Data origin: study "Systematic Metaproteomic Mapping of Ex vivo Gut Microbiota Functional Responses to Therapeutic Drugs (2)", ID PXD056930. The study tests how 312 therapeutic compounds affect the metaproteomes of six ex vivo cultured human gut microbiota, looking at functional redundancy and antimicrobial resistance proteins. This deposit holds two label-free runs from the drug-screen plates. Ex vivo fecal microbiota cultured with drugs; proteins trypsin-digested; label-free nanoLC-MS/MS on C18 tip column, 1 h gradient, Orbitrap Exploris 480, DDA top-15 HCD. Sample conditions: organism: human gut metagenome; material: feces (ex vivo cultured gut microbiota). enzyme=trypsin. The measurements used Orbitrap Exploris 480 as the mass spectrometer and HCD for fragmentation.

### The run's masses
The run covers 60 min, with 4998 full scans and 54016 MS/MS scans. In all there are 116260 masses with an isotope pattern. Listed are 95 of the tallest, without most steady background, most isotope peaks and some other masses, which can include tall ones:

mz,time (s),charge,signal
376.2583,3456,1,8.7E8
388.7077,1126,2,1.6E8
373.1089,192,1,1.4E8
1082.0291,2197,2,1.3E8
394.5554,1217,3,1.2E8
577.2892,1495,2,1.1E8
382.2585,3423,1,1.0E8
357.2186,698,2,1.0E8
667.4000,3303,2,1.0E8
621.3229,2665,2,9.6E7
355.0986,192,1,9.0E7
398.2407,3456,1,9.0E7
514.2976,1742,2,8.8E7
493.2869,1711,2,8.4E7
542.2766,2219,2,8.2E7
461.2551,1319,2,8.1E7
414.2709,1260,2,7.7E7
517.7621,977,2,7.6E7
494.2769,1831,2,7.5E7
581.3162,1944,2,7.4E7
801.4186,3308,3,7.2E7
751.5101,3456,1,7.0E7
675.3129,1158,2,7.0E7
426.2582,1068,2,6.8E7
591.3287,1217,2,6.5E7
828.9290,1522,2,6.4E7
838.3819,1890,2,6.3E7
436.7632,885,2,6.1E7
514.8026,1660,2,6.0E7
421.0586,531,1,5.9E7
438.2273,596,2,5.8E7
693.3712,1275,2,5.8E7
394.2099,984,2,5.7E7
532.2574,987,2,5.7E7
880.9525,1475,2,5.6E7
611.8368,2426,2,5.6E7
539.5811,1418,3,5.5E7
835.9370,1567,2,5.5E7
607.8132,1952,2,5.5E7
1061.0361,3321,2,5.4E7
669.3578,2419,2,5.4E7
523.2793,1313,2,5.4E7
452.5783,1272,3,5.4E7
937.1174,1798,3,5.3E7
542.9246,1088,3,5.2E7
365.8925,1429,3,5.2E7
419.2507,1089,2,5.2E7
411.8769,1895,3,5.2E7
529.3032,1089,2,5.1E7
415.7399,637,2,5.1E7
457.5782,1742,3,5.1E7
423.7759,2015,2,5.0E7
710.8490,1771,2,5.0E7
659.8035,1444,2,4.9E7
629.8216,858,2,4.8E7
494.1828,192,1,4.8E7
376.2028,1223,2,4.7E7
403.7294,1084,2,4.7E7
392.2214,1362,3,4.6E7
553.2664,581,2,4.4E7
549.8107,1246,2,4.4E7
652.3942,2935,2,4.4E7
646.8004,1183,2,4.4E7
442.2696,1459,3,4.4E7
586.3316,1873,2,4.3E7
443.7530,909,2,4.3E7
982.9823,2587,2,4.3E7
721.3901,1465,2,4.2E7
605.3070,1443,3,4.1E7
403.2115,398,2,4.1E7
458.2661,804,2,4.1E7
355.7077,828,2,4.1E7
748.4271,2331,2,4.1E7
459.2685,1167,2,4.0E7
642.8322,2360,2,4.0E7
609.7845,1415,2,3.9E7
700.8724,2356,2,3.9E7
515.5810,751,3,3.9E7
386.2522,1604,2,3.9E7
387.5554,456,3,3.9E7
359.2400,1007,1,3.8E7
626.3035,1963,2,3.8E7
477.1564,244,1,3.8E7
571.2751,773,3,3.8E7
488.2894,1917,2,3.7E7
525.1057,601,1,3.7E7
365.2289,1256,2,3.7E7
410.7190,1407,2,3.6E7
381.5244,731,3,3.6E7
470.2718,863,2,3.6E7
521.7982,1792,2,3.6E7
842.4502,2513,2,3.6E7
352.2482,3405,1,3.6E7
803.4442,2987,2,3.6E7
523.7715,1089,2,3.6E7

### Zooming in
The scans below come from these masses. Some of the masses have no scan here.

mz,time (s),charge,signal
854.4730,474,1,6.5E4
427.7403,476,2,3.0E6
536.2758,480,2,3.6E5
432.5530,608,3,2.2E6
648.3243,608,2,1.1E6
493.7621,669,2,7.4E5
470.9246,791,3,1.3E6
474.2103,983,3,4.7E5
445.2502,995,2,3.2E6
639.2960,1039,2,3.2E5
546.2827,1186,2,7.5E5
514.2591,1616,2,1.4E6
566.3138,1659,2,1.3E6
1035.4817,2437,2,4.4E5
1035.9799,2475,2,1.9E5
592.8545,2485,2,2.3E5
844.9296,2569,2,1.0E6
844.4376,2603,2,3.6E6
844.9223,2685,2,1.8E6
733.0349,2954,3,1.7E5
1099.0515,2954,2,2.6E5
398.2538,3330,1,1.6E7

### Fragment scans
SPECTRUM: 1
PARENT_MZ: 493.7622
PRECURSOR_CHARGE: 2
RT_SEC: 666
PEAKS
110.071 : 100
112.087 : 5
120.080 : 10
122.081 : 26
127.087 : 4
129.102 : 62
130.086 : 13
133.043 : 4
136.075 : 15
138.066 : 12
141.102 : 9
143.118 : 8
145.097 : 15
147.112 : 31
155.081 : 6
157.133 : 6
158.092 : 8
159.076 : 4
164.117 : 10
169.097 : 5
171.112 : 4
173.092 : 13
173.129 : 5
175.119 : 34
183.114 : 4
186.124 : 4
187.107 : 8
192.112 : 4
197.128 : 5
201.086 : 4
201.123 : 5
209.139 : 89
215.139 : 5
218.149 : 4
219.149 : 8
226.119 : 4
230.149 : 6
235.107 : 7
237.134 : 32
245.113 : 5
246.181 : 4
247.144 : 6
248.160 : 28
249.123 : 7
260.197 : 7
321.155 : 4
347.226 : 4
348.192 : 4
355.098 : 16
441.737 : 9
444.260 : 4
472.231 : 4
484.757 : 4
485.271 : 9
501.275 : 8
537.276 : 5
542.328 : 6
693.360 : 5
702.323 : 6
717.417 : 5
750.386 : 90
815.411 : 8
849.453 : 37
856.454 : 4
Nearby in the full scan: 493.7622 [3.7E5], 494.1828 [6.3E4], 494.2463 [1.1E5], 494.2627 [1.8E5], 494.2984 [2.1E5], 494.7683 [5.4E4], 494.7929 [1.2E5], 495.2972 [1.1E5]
Peak annotations: imm. H (110.07); imm. R-NH3 (112.09); imm. Y (136.08); int VA-CO (143.12); y1-NH3+ (158.09); int VA (171.11); y1+ (175.12); a2+ (209.14); b2+ (237.13); y2-NH3+ (321.16); parent-H2O++ (484.76); y4+ (537.28); y6+ (693.36); y7+ (750.39); y8+ (849.45)
Best match: HVGGVAQYR (highly likely)

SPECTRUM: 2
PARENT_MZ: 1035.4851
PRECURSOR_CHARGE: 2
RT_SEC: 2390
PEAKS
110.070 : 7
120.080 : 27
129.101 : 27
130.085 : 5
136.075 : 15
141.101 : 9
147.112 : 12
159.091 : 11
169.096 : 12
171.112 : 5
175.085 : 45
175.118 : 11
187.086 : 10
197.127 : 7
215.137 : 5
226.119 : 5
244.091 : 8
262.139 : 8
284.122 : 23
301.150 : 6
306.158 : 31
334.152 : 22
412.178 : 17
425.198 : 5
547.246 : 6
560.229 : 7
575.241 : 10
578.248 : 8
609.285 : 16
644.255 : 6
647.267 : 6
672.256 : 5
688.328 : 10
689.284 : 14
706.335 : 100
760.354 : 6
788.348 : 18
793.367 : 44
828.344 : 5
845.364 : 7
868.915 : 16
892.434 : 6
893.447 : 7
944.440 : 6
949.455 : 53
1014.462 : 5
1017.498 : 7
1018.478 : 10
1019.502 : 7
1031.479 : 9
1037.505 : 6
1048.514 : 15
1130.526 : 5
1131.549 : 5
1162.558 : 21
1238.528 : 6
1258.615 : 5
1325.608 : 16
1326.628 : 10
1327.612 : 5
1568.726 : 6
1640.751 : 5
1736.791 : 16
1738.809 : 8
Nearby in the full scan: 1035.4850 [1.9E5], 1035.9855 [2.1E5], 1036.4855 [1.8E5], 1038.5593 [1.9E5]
Peak annotations: imm. F (120.08); y1-H2O+ (129.10); y1-NH3+ (130.09); imm. Y (136.08); int PA-CO (141.10); y1+ (147.11); imm. W (159.09); int PA (169.10); int DQ (244.09); y2+ (262.14); int PAD (284.12); a2+ (306.16); b2+ (334.15); int PADQ (412.18); y3+ (425.20); int PPSYD (560.23); int PADQY (575.24); y5+ (609.29); y6-H2O+ (688.33); int PADQYN (689.28); y6+ (706.34); y7+ (793.37); y16++ (868.92); y8+ (892.43); y9+ (949.46); y10-NH3+ (1031.48); y10+ (1048.51); y11+ (1162.56); y12+ (1325.61); y14+ (1568.73); y16+ (1736.79)
Best match: FWPADQYNVGVSPPSYDK (almost certain)

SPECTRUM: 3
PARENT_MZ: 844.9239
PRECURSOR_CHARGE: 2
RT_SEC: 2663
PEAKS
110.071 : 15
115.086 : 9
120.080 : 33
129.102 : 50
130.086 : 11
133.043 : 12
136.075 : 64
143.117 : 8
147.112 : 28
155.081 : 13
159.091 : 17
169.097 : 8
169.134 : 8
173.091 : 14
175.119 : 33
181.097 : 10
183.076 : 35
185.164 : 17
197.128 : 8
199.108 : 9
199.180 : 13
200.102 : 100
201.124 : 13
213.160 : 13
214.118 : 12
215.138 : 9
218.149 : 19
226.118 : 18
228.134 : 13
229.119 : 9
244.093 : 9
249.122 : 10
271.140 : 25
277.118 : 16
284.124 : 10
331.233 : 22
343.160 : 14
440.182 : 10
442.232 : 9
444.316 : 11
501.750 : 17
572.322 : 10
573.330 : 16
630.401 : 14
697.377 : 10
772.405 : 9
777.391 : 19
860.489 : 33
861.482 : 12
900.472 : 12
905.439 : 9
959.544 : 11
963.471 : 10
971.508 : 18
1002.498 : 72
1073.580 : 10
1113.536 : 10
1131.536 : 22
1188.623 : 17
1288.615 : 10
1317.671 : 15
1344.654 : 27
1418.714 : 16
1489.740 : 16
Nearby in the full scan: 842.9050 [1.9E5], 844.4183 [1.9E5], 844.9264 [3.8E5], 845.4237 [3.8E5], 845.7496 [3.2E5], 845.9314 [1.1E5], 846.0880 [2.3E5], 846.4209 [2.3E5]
Peak annotations: y1-H2O+ (129.10); y1-NH3+ (130.09); y1+ (147.11); imm. W (159.09); b2-NH3+ (183.08); b2+ (200.10); y2-NH3+ (201.12); y2+ (218.15); b3+ (271.14); y3+ (331.23); y4+ (444.32); y5+ (630.40); y7+ (860.49); y8+ (959.54); y9+ (1073.58); y10+ (1188.62); y11+ (1317.67); y12+ (1418.71); y13+ (1489.74)
Best match: AQATEN[+0.9840]NVTEWILAK (highly likely) or AQATENN[+0.9840]VTEWILAK (less likely)
The fragments leave the site open.

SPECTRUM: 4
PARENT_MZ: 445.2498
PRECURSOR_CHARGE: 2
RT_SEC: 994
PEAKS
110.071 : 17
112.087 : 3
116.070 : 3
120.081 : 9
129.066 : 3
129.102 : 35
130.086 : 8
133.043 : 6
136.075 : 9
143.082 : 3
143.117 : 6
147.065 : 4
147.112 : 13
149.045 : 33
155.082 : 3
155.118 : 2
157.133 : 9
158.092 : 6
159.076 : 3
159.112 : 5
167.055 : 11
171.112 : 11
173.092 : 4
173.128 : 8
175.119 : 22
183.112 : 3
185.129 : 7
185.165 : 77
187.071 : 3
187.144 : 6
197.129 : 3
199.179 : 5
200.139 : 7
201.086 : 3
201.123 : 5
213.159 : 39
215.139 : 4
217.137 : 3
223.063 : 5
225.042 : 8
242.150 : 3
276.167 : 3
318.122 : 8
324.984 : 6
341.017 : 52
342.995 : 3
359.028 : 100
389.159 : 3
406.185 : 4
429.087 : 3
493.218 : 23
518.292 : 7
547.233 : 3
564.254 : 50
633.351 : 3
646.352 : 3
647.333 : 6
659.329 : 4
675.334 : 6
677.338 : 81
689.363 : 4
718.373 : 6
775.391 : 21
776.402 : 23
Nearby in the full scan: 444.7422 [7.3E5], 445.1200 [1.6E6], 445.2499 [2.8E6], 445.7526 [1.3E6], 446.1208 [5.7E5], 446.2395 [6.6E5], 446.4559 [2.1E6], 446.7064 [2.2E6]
Peak annotations: imm. R-NH3 (112.09); imm. C(cam) (133.04); int IA-CO (157.13); y1-NH3+ (158.09); int AS (159.08); y1+ (175.12); int IA (185.13); a2+ (185.17); b2+ (213.16); y2-NH3+ (318.12); y3-NH3+ (389.16); y3+ (406.19); y4+ (493.22); y5-NH3+ (547.23); y5+ (564.25); y6-H2O+ (659.33); y6+ (677.34); y7+ (776.40)
Best match: IVIASAC[+57.0215]R (almost certain)

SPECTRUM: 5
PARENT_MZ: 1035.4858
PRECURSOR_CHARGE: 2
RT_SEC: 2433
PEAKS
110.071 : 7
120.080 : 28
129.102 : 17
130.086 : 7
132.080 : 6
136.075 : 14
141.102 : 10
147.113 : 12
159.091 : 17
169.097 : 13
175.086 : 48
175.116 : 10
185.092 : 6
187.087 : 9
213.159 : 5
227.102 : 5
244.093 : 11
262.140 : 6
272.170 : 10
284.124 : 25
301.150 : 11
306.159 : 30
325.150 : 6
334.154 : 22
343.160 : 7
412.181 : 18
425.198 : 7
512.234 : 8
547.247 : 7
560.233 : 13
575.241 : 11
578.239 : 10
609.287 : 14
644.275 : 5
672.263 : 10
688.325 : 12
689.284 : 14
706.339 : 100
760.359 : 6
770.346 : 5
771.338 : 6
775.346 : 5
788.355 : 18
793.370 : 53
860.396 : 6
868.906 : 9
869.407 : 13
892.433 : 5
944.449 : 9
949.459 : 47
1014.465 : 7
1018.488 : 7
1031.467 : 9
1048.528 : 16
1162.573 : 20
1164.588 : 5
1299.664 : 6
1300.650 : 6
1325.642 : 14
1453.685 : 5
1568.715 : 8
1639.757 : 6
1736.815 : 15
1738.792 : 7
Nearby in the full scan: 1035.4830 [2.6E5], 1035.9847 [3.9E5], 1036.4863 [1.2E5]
The same precursor as scan 2. The peaks in common include that scan's y7+, y8+, y9+, y10+, y11+, y14+, y16+ and y16++.
Peak annotations: imm. F (120.08); y1-H2O+ (129.10); y1-NH3+ (130.09); imm. Y (136.08); int PA-CO (141.10); y1+ (147.11); imm. W (159.09); int PA (169.10); int SP (185.09); int DQ (244.09); y2+ (262.14); int PAD (284.12); a2+ (306.16); b2+ (334.15); int PADQ (412.18); y3+ (425.20); y4+ (512.23); int PPSYD (560.23); int PADQY (575.24); y5+ (609.29); y6-H2O+ (688.33); int PADQYN (689.28); y6+ (706.34); y7+ (793.37); y16-NH3++ (860.40); y16++ (868.91); y16++ 13C (869.41); y8+ (892.43); y9+ (949.46); y10+ (1048.53); y11+ (1162.57); y12+ (1325.64); y13+ (1453.69); y14+ (1568.72); y15+ (1639.76); y16+ (1736.82)
Best match: FWPADQYNVGVSPPSYDK (almost certain)

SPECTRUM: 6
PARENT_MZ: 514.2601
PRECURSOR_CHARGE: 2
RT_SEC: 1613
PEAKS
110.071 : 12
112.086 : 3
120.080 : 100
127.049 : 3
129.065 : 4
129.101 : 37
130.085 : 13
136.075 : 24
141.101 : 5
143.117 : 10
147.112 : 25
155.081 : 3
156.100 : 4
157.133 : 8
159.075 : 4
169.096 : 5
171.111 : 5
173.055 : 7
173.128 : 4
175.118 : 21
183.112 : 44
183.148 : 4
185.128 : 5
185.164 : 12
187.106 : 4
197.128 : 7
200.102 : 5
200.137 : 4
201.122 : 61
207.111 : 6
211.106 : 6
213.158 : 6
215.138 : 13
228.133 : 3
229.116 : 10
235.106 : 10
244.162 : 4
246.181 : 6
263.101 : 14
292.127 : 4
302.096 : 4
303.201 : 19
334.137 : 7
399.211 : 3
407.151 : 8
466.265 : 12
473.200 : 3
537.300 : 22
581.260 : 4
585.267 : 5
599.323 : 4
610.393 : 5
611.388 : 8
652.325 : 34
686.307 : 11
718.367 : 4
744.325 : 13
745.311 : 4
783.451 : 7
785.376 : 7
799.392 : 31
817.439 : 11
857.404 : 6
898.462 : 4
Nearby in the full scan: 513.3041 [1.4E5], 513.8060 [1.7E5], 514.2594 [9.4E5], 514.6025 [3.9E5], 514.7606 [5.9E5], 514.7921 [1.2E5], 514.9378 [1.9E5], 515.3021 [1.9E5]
Peak annotations: imm. F (120.08); y1-H2O+ (129.10); y1-NH3+ (130.09); imm. Y (136.08); y1+ (147.11); a2+ (201.12); int AY-CO (207.11); b2-H2O+ (211.11); b2+ (229.12); int AY (235.11); y2+ (246.18); int FD (263.10); int AYG (292.13); y3+ (303.20); int FDA (334.14); int DAYG (407.15); y4+ (466.27); b4-H2O+ (473.20); y5+ (537.30); y6+ (652.33); y7+ (799.39); y8+ (898.46)
Best match: EVFDAYGVK (almost certain)

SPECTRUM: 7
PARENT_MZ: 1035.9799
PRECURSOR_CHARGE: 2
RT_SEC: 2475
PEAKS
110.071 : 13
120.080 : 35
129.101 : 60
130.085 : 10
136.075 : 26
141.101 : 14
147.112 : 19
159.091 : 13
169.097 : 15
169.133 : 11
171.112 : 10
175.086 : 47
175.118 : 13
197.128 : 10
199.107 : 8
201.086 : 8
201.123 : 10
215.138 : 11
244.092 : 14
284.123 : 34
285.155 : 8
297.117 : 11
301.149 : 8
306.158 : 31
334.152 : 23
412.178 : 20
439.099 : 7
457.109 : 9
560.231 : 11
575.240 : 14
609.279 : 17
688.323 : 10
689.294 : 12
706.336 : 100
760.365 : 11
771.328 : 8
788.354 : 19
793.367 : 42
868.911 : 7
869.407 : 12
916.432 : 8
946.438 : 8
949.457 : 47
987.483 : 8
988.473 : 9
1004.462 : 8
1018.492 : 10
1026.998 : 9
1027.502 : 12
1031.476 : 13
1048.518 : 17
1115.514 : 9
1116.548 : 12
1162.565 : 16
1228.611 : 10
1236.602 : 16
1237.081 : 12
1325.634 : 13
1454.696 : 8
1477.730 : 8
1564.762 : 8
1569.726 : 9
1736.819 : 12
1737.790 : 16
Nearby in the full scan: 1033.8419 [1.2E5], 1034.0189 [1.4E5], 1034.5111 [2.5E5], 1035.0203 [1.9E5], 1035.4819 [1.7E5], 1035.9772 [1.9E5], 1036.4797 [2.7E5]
Compared with scan 5, this peptide measures about 0.99 Da heavier. Recurring here: scan 5's y1+, y5+, y6+, y7+, y9+, y10+, y11+ and y12+. Shifted by that mass, divided by the ion's charge: scan 5's y13+ to 1454.70, y16+ to 1737.79, y16++ to 869.41.
Peak annotations: imm. F (120.08); y1-H2O+ (129.10); y1-NH3+ (130.09); imm. Y (136.08); int PA-CO (141.10); y1+ (147.11); imm. W (159.09); int PA (169.10); int PAD (284.12); a2+ (306.16); b2+ (334.15); int PPSYD (560.23); y5+ (609.28); y6-H2O+ (688.32); y6+ (706.34); y7+ (793.37); y16++ (869.41); y9+ (949.46); y10+ (1048.52); y11+ (1162.57); y12+ (1325.63); y13+ (1454.70); y16+ (1737.79)
Best match: FWPADQ[+0.9840]YNVGVSPPSYDK (more likely than not) or FWPADQYNVGVSPPSYDK picked at isotope +1 (less likely)
The extra dalton could be deamidation or an isotope peak.

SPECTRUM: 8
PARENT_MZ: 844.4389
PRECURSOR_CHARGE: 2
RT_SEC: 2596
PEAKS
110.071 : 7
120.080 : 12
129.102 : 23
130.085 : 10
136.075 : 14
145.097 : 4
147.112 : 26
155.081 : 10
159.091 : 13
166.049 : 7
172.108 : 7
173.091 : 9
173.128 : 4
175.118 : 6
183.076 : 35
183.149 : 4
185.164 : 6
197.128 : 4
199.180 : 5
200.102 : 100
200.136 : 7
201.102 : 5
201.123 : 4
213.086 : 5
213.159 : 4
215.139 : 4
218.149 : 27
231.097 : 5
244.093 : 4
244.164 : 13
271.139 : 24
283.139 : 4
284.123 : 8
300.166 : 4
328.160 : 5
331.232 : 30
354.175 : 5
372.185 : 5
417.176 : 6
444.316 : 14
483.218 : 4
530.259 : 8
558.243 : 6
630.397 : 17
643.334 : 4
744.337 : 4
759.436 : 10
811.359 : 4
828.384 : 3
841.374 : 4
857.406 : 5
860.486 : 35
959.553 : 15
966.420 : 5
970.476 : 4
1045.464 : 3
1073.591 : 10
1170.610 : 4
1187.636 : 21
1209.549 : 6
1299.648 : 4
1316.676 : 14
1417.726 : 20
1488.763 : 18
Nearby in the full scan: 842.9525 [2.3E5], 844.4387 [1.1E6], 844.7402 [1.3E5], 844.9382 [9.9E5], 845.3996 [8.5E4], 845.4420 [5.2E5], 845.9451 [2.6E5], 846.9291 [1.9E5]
Compared with scan 3, the neutral mass is about 0.97 Da lighter. Recurring here: that scan's y1+, y2+, y3+, y4+, y5+, y7+, y8+ and y9+. Moved by the same mass: scan 3's y10+ to 1187.64, y11+ to 1316.68, y12+ to 1417.73, y13+ to 1488.76.
Peak annotations: y1-H2O+ (129.10); y1-NH3+ (130.09); int AT-CO (145.10); y1+ (147.11); int AT-H2O (155.08); imm. W (159.09); a2+ (172.11); int AT (173.09); b2-NH3+ (183.08); b2+ (200.10); y2-NH3+ (201.12); int TE-H2O (213.09); y2+ (218.15); int TE (231.10); int EN (244.09); b3+ (271.14); int NNV (328.16); y3+ (331.23); b4-H2O+ (354.18); b4+ (372.19); int TEW (417.18); y4+ (444.32); b5-H2O+ (483.22); int TEWI (530.26); y5+ (630.40); y6+ (759.44); b8-NH3+ (811.36); b8+ (828.38); y7+ (860.49); y8+ (959.55); y9+ (1073.59); y10-NH3+ (1170.61); y10+ (1187.64); y11-NH3+ (1299.65); y11+ (1316.68); y12+ (1417.73); y13+ (1488.76)
Best match: AQATENNVTEWILAK (almost certain)

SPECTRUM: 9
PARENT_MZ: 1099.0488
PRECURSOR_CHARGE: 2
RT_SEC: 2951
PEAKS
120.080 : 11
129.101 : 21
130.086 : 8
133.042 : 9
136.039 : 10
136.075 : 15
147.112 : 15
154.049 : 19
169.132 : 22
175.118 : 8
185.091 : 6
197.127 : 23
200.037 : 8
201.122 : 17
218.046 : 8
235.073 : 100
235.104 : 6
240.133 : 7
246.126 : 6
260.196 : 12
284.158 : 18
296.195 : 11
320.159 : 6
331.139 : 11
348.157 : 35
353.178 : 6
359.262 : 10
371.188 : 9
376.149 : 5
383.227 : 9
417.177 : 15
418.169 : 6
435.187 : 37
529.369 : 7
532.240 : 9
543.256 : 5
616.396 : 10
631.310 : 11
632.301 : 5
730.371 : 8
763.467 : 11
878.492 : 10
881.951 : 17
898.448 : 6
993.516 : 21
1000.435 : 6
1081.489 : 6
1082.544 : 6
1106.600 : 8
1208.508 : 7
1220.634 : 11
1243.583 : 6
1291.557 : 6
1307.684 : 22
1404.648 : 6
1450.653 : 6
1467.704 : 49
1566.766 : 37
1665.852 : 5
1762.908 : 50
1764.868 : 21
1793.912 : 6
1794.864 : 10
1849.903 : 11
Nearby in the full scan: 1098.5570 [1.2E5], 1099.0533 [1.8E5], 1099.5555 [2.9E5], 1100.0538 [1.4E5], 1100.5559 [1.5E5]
Peak annotations: imm. F (120.08); y1-H2O+ (129.10); y1-NH3+ (130.09); imm. C(cam) (133.04); y1+ (147.11); int PV-CO (169.13); int SP (185.09); int PV (197.13); int IS (201.12); b2+ (235.07); y2+ (260.20); b3-CH4SO+ (284.16); int PVV (296.20); a3+ (320.16); b3+ (348.16); y3+ (359.26); b4-CH4SO+ (371.19); int SPVV (383.23); b4-H2O+ (417.18); b4+ (435.19); y5+ (529.37); b5+ (532.24); int PVVC[+57.0215]S (543.26); y6+ (616.40); b6+ (631.31); b7+ (730.37); y7+ (763.47); y8+ (878.49); y16++ (881.95); y9+ (993.52); y10+ (1106.60); y11+ (1220.63); y12+ (1307.68); y13+ (1467.70); y14+ (1566.77); y15+ (1665.85); y16+ (1762.91); y17+ (1849.90)
Best match: SM[+15.9949]ISPVVC[+57.0215]SNIDDFSGLVIK (almost certain)

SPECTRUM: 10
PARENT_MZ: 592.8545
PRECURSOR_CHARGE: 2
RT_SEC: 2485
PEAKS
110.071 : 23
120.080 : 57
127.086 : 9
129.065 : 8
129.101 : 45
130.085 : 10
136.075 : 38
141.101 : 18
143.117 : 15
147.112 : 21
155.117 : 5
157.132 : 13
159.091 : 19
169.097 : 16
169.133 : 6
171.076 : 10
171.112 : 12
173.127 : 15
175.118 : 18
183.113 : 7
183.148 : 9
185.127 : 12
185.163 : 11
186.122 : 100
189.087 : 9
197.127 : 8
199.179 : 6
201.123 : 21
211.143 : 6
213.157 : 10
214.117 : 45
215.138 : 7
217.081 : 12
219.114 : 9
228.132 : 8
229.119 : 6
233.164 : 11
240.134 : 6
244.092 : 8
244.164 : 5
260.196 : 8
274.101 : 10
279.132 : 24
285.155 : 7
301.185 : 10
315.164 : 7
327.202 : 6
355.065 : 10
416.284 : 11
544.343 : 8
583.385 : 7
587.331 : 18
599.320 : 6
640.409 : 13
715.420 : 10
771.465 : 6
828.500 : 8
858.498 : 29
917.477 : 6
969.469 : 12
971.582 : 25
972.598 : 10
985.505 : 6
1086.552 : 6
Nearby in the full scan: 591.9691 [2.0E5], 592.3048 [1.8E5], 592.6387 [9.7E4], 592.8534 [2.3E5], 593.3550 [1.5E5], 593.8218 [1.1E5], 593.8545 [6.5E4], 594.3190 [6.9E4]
Peak annotations: y1-H2O+ (129.10); y1-NH3+ (130.09); y1+ (147.11); a2+ (186.12); b2+ (214.12); y2+ (260.20); int QGV (285.16); int ISN (315.16); b3+ (327.20); y4+ (416.28); y5+ (544.34); y7+ (771.47); y8+ (858.50); y9+ (971.58)
Best match: NVISNIQGVLK (almost certain)

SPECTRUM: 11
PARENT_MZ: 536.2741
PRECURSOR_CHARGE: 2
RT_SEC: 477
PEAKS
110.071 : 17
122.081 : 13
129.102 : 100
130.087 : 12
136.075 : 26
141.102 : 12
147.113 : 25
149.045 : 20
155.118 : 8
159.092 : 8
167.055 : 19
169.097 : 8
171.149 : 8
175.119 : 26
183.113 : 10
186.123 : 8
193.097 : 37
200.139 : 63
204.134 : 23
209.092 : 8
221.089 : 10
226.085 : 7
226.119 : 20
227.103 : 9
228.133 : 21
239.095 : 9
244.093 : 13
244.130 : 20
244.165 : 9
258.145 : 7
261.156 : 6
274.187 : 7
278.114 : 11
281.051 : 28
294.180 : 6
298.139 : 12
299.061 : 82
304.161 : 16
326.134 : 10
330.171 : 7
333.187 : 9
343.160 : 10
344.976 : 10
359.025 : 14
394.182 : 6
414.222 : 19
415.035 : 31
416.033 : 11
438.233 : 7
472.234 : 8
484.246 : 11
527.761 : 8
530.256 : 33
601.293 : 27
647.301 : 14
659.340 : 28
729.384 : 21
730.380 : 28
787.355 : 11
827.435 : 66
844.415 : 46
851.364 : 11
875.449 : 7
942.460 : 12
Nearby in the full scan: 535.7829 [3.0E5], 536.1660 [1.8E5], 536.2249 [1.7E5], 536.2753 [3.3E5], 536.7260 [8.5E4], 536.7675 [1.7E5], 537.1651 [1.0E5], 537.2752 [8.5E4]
Peak annotations: y1+ (175.12); a2+ (200.14); b2+ (228.13); int APE (298.14); y2+ (304.16); b3-NH3+ (326.13); b3+ (343.16); parent-NH3++ (527.76); y4+ (530.26); y5+ (601.29); y6+ (729.38); y7+ (844.42)
Best match: NIDKAPEER (almost certain)

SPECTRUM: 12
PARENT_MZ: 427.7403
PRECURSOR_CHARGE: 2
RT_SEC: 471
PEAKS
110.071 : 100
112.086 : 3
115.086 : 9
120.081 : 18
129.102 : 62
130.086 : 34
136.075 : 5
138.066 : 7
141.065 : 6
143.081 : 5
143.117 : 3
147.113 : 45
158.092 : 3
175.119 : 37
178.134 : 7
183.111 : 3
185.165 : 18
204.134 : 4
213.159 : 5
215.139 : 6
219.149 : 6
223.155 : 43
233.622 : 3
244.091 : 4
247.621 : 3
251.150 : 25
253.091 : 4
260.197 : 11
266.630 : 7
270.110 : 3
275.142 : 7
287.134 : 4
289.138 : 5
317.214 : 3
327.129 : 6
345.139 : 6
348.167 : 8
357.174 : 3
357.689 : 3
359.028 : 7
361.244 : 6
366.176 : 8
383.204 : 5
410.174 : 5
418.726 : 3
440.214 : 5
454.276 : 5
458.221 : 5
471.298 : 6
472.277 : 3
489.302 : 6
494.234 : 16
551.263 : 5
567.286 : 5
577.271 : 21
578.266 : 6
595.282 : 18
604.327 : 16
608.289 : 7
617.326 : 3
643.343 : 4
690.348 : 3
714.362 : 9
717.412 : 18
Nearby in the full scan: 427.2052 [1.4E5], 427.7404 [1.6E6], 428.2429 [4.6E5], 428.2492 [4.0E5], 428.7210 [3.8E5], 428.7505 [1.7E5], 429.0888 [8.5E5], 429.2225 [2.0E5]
Peak annotations: imm. H (110.07); y1-H2O+ (129.10); y1-NH3+ (130.09); y1+ (147.11); int TL (215.14); a2+ (223.16); int DQ (244.09); b4++ (247.62); b2+ (251.15); y2+ (260.20); b5-H2O++ (289.14); int DQT-H2O (327.13); int DQT (345.14); b3-H2O+ (348.17); int IDQ (357.17); y3+ (361.24); b3+ (366.18); int IDQT (458.22); y4-NH3+ (472.28); y4+ (489.30); b4+ (494.23); a5+ (567.29); b5-H2O+ (577.27); b5+ (595.28); y5+ (604.33); y6+ (717.41)
Best match: HIDQTLK (almost certain)

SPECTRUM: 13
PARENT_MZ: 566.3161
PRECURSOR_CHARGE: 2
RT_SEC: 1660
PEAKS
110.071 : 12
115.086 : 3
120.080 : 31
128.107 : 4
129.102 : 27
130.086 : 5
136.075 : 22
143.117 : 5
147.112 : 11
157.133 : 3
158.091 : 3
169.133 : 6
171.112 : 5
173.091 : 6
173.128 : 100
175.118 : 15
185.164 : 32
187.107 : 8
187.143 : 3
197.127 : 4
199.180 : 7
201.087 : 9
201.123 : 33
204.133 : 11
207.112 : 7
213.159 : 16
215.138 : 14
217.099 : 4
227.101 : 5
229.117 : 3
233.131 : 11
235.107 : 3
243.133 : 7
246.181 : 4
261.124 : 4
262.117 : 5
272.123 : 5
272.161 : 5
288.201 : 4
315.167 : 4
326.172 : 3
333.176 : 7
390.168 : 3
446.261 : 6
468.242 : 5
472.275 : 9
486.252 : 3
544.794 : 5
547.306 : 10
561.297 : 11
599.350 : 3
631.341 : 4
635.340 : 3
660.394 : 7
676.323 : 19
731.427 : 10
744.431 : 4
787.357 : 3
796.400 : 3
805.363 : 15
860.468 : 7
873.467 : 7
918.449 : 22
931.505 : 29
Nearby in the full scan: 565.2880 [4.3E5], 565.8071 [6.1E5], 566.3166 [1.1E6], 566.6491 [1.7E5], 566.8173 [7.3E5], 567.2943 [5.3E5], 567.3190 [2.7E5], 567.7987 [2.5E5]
Peak annotations: y1-H2O+ (129.10); y1-NH3+ (130.09); y1+ (147.11); a2+ (173.13); y2-NH3+ (187.11); b2+ (201.12); y2+ (204.13); int AEA (272.12); b3+ (272.16); y3-H2O+ (315.17); y3+ (333.18); y4+ (446.26); y5+ (547.31); y6+ (660.39); y7+ (731.43); y8+ (860.47); y9+ (931.51)
Best match: TVAEALTLEGK (almost certain)

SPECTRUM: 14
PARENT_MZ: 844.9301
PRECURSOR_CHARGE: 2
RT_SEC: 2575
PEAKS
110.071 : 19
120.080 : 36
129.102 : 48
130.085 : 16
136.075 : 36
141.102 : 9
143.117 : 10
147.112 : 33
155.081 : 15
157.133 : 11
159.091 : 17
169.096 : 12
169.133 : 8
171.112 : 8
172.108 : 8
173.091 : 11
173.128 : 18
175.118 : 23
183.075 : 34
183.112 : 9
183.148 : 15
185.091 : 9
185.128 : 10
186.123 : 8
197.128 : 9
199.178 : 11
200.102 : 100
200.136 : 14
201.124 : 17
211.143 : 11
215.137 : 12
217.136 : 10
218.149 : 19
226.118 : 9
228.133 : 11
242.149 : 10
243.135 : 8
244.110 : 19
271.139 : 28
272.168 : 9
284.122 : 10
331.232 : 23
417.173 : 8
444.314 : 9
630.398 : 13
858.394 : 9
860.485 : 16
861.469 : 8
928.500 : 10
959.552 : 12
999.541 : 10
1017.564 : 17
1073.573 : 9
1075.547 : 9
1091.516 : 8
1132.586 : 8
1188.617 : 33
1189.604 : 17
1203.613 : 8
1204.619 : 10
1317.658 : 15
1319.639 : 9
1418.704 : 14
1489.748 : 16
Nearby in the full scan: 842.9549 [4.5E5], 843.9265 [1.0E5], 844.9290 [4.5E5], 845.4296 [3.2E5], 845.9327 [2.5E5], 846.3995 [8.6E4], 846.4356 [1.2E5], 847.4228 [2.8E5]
Same precursor as scan 3. Recurring here: that scan's y4+, y5+, y7+, y8+, y10+, y11+, y12+ and y13+.
Peak annotations: y1-H2O+ (129.10); y1-NH3+ (130.09); y1+ (147.11); int AT-H2O (155.08); int LA-CO (157.13); imm. W (159.09); a2+ (172.11); int AT (173.09); b2-NH3+ (183.08); int LA (185.13); b2+ (200.10); y2-NH3+ (201.12); y2+ (218.15); b3+ (271.14); y3+ (331.23); int TEW (417.17); y4+ (444.31); y5+ (630.40); y7+ (860.49); y8+ (959.55); y10+ (1188.62); y11+ (1317.66); y12+ (1418.70); y13+ (1489.75)
Best match: AQATEN[+0.9840]NVTEWILAK (about even) or AQATENN[+0.9840]VTEWILAK (about even)
The fragments leave the site open.

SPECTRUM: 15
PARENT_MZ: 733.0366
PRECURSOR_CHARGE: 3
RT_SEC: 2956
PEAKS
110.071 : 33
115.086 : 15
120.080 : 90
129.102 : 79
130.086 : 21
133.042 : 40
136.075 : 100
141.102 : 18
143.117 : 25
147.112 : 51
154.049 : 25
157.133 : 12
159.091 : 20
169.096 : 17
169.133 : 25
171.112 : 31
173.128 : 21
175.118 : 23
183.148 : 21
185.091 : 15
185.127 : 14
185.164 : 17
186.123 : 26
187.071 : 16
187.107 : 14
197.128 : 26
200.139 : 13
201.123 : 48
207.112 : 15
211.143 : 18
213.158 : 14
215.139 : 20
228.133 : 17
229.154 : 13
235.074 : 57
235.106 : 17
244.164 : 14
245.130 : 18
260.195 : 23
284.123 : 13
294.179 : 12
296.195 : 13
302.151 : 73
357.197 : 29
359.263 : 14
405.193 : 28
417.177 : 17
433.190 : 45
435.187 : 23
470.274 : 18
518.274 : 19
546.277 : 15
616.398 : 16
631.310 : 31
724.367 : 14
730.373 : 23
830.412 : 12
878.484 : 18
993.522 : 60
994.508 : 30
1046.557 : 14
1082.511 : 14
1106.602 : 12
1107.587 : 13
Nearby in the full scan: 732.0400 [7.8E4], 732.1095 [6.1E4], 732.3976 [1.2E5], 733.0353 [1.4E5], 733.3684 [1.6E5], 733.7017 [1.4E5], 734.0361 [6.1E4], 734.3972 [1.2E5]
The same neutral mass as scan 9, in a different charge state and at about the same time. Shared peaks include that scan's b7+, y1+, y2+, y3+, y6+, y8+, y9+ and y10+.
Peak annotations: imm. F (120.08); y1-H2O+ (129.10); y1-NH3+ (130.09); imm. C(cam) (133.04); y1+ (147.11); b2+ (235.07); y2+ (260.20); int PVV (296.20); y3+ (359.26); b4-H2O+ (417.18); b4+ (435.19); y6+ (616.40); b6+ (631.31); b7+ (730.37); y8+ (878.48); y9+ (993.52); y10+ (1106.60)
Best match: SM[+15.9949]ISPVVC[+57.0215]SNIDDFSGLVIK (almost certain)

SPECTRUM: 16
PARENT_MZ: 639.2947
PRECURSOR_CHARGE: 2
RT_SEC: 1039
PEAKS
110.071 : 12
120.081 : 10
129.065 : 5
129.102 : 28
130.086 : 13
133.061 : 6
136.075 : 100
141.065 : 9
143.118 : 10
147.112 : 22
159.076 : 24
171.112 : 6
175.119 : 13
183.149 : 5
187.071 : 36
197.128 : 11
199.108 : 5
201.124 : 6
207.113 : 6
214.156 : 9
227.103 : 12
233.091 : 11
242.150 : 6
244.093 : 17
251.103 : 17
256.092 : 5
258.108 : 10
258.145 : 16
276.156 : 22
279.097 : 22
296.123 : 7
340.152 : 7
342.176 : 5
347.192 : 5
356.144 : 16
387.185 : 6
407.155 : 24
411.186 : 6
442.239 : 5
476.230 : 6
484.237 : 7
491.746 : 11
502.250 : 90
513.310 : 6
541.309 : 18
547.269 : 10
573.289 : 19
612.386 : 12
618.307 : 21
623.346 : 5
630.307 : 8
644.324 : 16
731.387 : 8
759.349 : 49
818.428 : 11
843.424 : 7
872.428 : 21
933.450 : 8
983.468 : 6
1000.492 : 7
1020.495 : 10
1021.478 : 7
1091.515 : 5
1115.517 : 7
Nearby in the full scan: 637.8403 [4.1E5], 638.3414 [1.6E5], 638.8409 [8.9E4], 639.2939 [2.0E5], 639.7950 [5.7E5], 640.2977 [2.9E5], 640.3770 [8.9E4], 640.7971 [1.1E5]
Peak annotations: y1-H2O+ (129.10); y1-NH3+ (130.09); y1+ (147.11); a2+ (159.08); b2+ (187.07); b3+ (258.11); y2-H2O+ (258.15); y2+ (276.16); y3+ (347.19); int DSIA (387.19); y4+ (476.23); y5+ (547.27); y6+ (618.31); y7+ (731.39); y8+ (818.43); y9+ (933.45); y10+ (1020.50); y11+ (1091.52)
Best match: GEASDSIAAEAEK (almost certain)

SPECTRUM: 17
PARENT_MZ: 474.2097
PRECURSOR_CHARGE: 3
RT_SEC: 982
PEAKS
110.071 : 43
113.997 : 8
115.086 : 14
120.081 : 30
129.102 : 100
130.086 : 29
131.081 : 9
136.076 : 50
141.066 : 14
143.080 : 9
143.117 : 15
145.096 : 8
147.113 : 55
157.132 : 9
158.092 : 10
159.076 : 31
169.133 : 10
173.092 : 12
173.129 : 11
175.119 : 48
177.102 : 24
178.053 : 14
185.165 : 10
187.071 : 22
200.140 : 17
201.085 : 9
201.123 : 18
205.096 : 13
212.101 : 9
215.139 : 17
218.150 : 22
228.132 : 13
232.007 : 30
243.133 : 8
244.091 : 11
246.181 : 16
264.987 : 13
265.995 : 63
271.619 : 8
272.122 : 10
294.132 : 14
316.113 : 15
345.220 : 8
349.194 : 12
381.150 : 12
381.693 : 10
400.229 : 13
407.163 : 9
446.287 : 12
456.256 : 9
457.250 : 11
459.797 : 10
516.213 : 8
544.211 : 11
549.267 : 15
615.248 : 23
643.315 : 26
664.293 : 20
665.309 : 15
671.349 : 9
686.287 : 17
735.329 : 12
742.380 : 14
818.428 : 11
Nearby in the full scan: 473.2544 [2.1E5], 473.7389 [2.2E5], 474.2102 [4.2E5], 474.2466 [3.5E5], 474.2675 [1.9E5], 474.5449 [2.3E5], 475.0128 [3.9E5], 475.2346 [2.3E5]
Peak annotations: imm. H (110.07); y1-H2O+ (129.10); y1-NH3+ (130.09); imm. Y (136.08); y1+ (147.11); y2-H2O+ (200.14); y2-NH3+ (201.12); y2+ (218.15); int DAE (316.11); b4+ (381.15); b5+ (544.21); y5+ (549.27); b6+ (615.25); y6+ (664.29); b7+ (686.29); y7+ (735.33)
Best match: AGHDYAAADAEMAK (almost certain)

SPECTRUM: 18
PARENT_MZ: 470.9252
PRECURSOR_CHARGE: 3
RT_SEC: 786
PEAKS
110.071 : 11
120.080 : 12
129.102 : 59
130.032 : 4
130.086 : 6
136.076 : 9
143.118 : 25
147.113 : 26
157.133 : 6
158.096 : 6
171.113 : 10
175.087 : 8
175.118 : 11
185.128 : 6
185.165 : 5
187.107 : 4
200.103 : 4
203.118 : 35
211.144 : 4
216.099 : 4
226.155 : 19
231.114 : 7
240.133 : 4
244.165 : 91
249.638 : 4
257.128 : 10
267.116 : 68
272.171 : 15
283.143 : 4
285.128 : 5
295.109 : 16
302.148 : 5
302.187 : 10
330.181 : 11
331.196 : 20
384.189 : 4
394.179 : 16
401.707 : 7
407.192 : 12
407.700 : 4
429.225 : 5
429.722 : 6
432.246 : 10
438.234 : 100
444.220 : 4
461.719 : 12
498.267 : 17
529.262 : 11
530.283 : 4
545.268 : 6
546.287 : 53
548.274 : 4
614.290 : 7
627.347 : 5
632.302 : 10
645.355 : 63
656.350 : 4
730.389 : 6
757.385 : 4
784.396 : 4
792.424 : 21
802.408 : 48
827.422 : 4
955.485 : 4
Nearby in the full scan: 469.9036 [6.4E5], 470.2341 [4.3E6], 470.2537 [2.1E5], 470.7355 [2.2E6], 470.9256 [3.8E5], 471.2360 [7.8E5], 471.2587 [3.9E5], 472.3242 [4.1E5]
Peak annotations: y1+ (175.12); y4++ (249.64); y2+ (272.17); y3-NH3+ (384.19); y4+ (498.27); y8+ (955.49)
Best match: KDVLAEEKPEPR (highly likely)
Likely interfering peptide: M[+15.9949]FVNTSPK, 2+, precursor 470.23. Ions: y1+ (147.11); y2+ (244.17); b2+ (295.11); y3+ (331.20); b3+ (394.18); y4+ (432.25); y5+ (546.29); y6+ (645.36); y7+ (792.42)

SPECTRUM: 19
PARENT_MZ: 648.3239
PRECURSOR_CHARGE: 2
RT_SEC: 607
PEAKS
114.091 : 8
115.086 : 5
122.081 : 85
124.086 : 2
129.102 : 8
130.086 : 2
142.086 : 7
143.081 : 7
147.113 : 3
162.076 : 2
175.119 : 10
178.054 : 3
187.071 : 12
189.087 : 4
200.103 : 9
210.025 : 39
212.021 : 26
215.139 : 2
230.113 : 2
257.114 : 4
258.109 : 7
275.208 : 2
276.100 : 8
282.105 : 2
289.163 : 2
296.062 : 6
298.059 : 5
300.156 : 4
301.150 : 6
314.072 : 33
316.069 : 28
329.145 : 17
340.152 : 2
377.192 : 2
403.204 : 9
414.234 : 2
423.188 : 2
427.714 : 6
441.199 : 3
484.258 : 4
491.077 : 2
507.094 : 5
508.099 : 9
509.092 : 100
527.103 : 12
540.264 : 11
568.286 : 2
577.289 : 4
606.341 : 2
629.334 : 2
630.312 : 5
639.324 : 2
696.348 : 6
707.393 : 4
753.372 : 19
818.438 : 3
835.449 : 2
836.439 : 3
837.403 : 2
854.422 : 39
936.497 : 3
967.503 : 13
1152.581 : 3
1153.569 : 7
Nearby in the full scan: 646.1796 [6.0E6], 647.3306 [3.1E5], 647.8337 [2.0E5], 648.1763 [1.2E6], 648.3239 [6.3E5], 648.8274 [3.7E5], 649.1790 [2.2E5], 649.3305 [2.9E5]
Peak annotations: a2+ (115.09); b2+ (143.08); y1+ (175.12); b3+ (200.10); int AGE (258.11); y2+ (289.16); int GEI (300.16); a4+ (301.15); b4+ (329.15); y8++ (377.19); y4+ (403.20); y9++ (427.71); y10++ (484.26); y5+ (540.26); y12-H2O++ (568.29); y12++ (577.29); y6+ (639.32); y7+ (696.35); y8+ (753.37); y9-NH3+ (837.40); y9+ (854.42); y10+ (967.50); y12+ (1153.57)
Best match: AAGEITGGVHGGNR (almost certain)

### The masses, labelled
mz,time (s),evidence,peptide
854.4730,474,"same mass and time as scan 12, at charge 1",HIDQTLK
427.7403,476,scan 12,HIDQTLK
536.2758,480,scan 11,NIDKAPEER
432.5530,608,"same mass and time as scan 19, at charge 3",AAGEITGGVHGGNR
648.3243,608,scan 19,AAGEITGGVHGGNR
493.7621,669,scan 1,HVGGVAQYR
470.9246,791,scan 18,KDVLAEEKPEPR
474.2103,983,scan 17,AGHDYAAADAEMAK
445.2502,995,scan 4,IVIASAC[+57.0215]R
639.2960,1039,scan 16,GEASDSIAAEAEK
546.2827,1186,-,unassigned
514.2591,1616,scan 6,EVFDAYGVK
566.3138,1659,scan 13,TVAEALTLEGK
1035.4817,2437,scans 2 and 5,FWPADQYNVGVSPPSYDK
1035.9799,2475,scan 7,FWPADQ[+0.9840]YNVGVSPPSYDK (uncertain)
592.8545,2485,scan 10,NVISNIQGVLK
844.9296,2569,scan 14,AQATEN[+0.9840]NVTEWILAK (site uncertain)
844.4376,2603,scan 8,AQATENNVTEWILAK
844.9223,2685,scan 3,AQATEN[+0.9840]NVTEWILAK (site uncertain)
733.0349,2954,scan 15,SM[+15.9949]ISPVVC[+57.0215]SNIDDFSGLVIK
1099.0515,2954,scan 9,SM[+15.9949]ISPVVC[+57.0215]SNIDDFSGLVIK
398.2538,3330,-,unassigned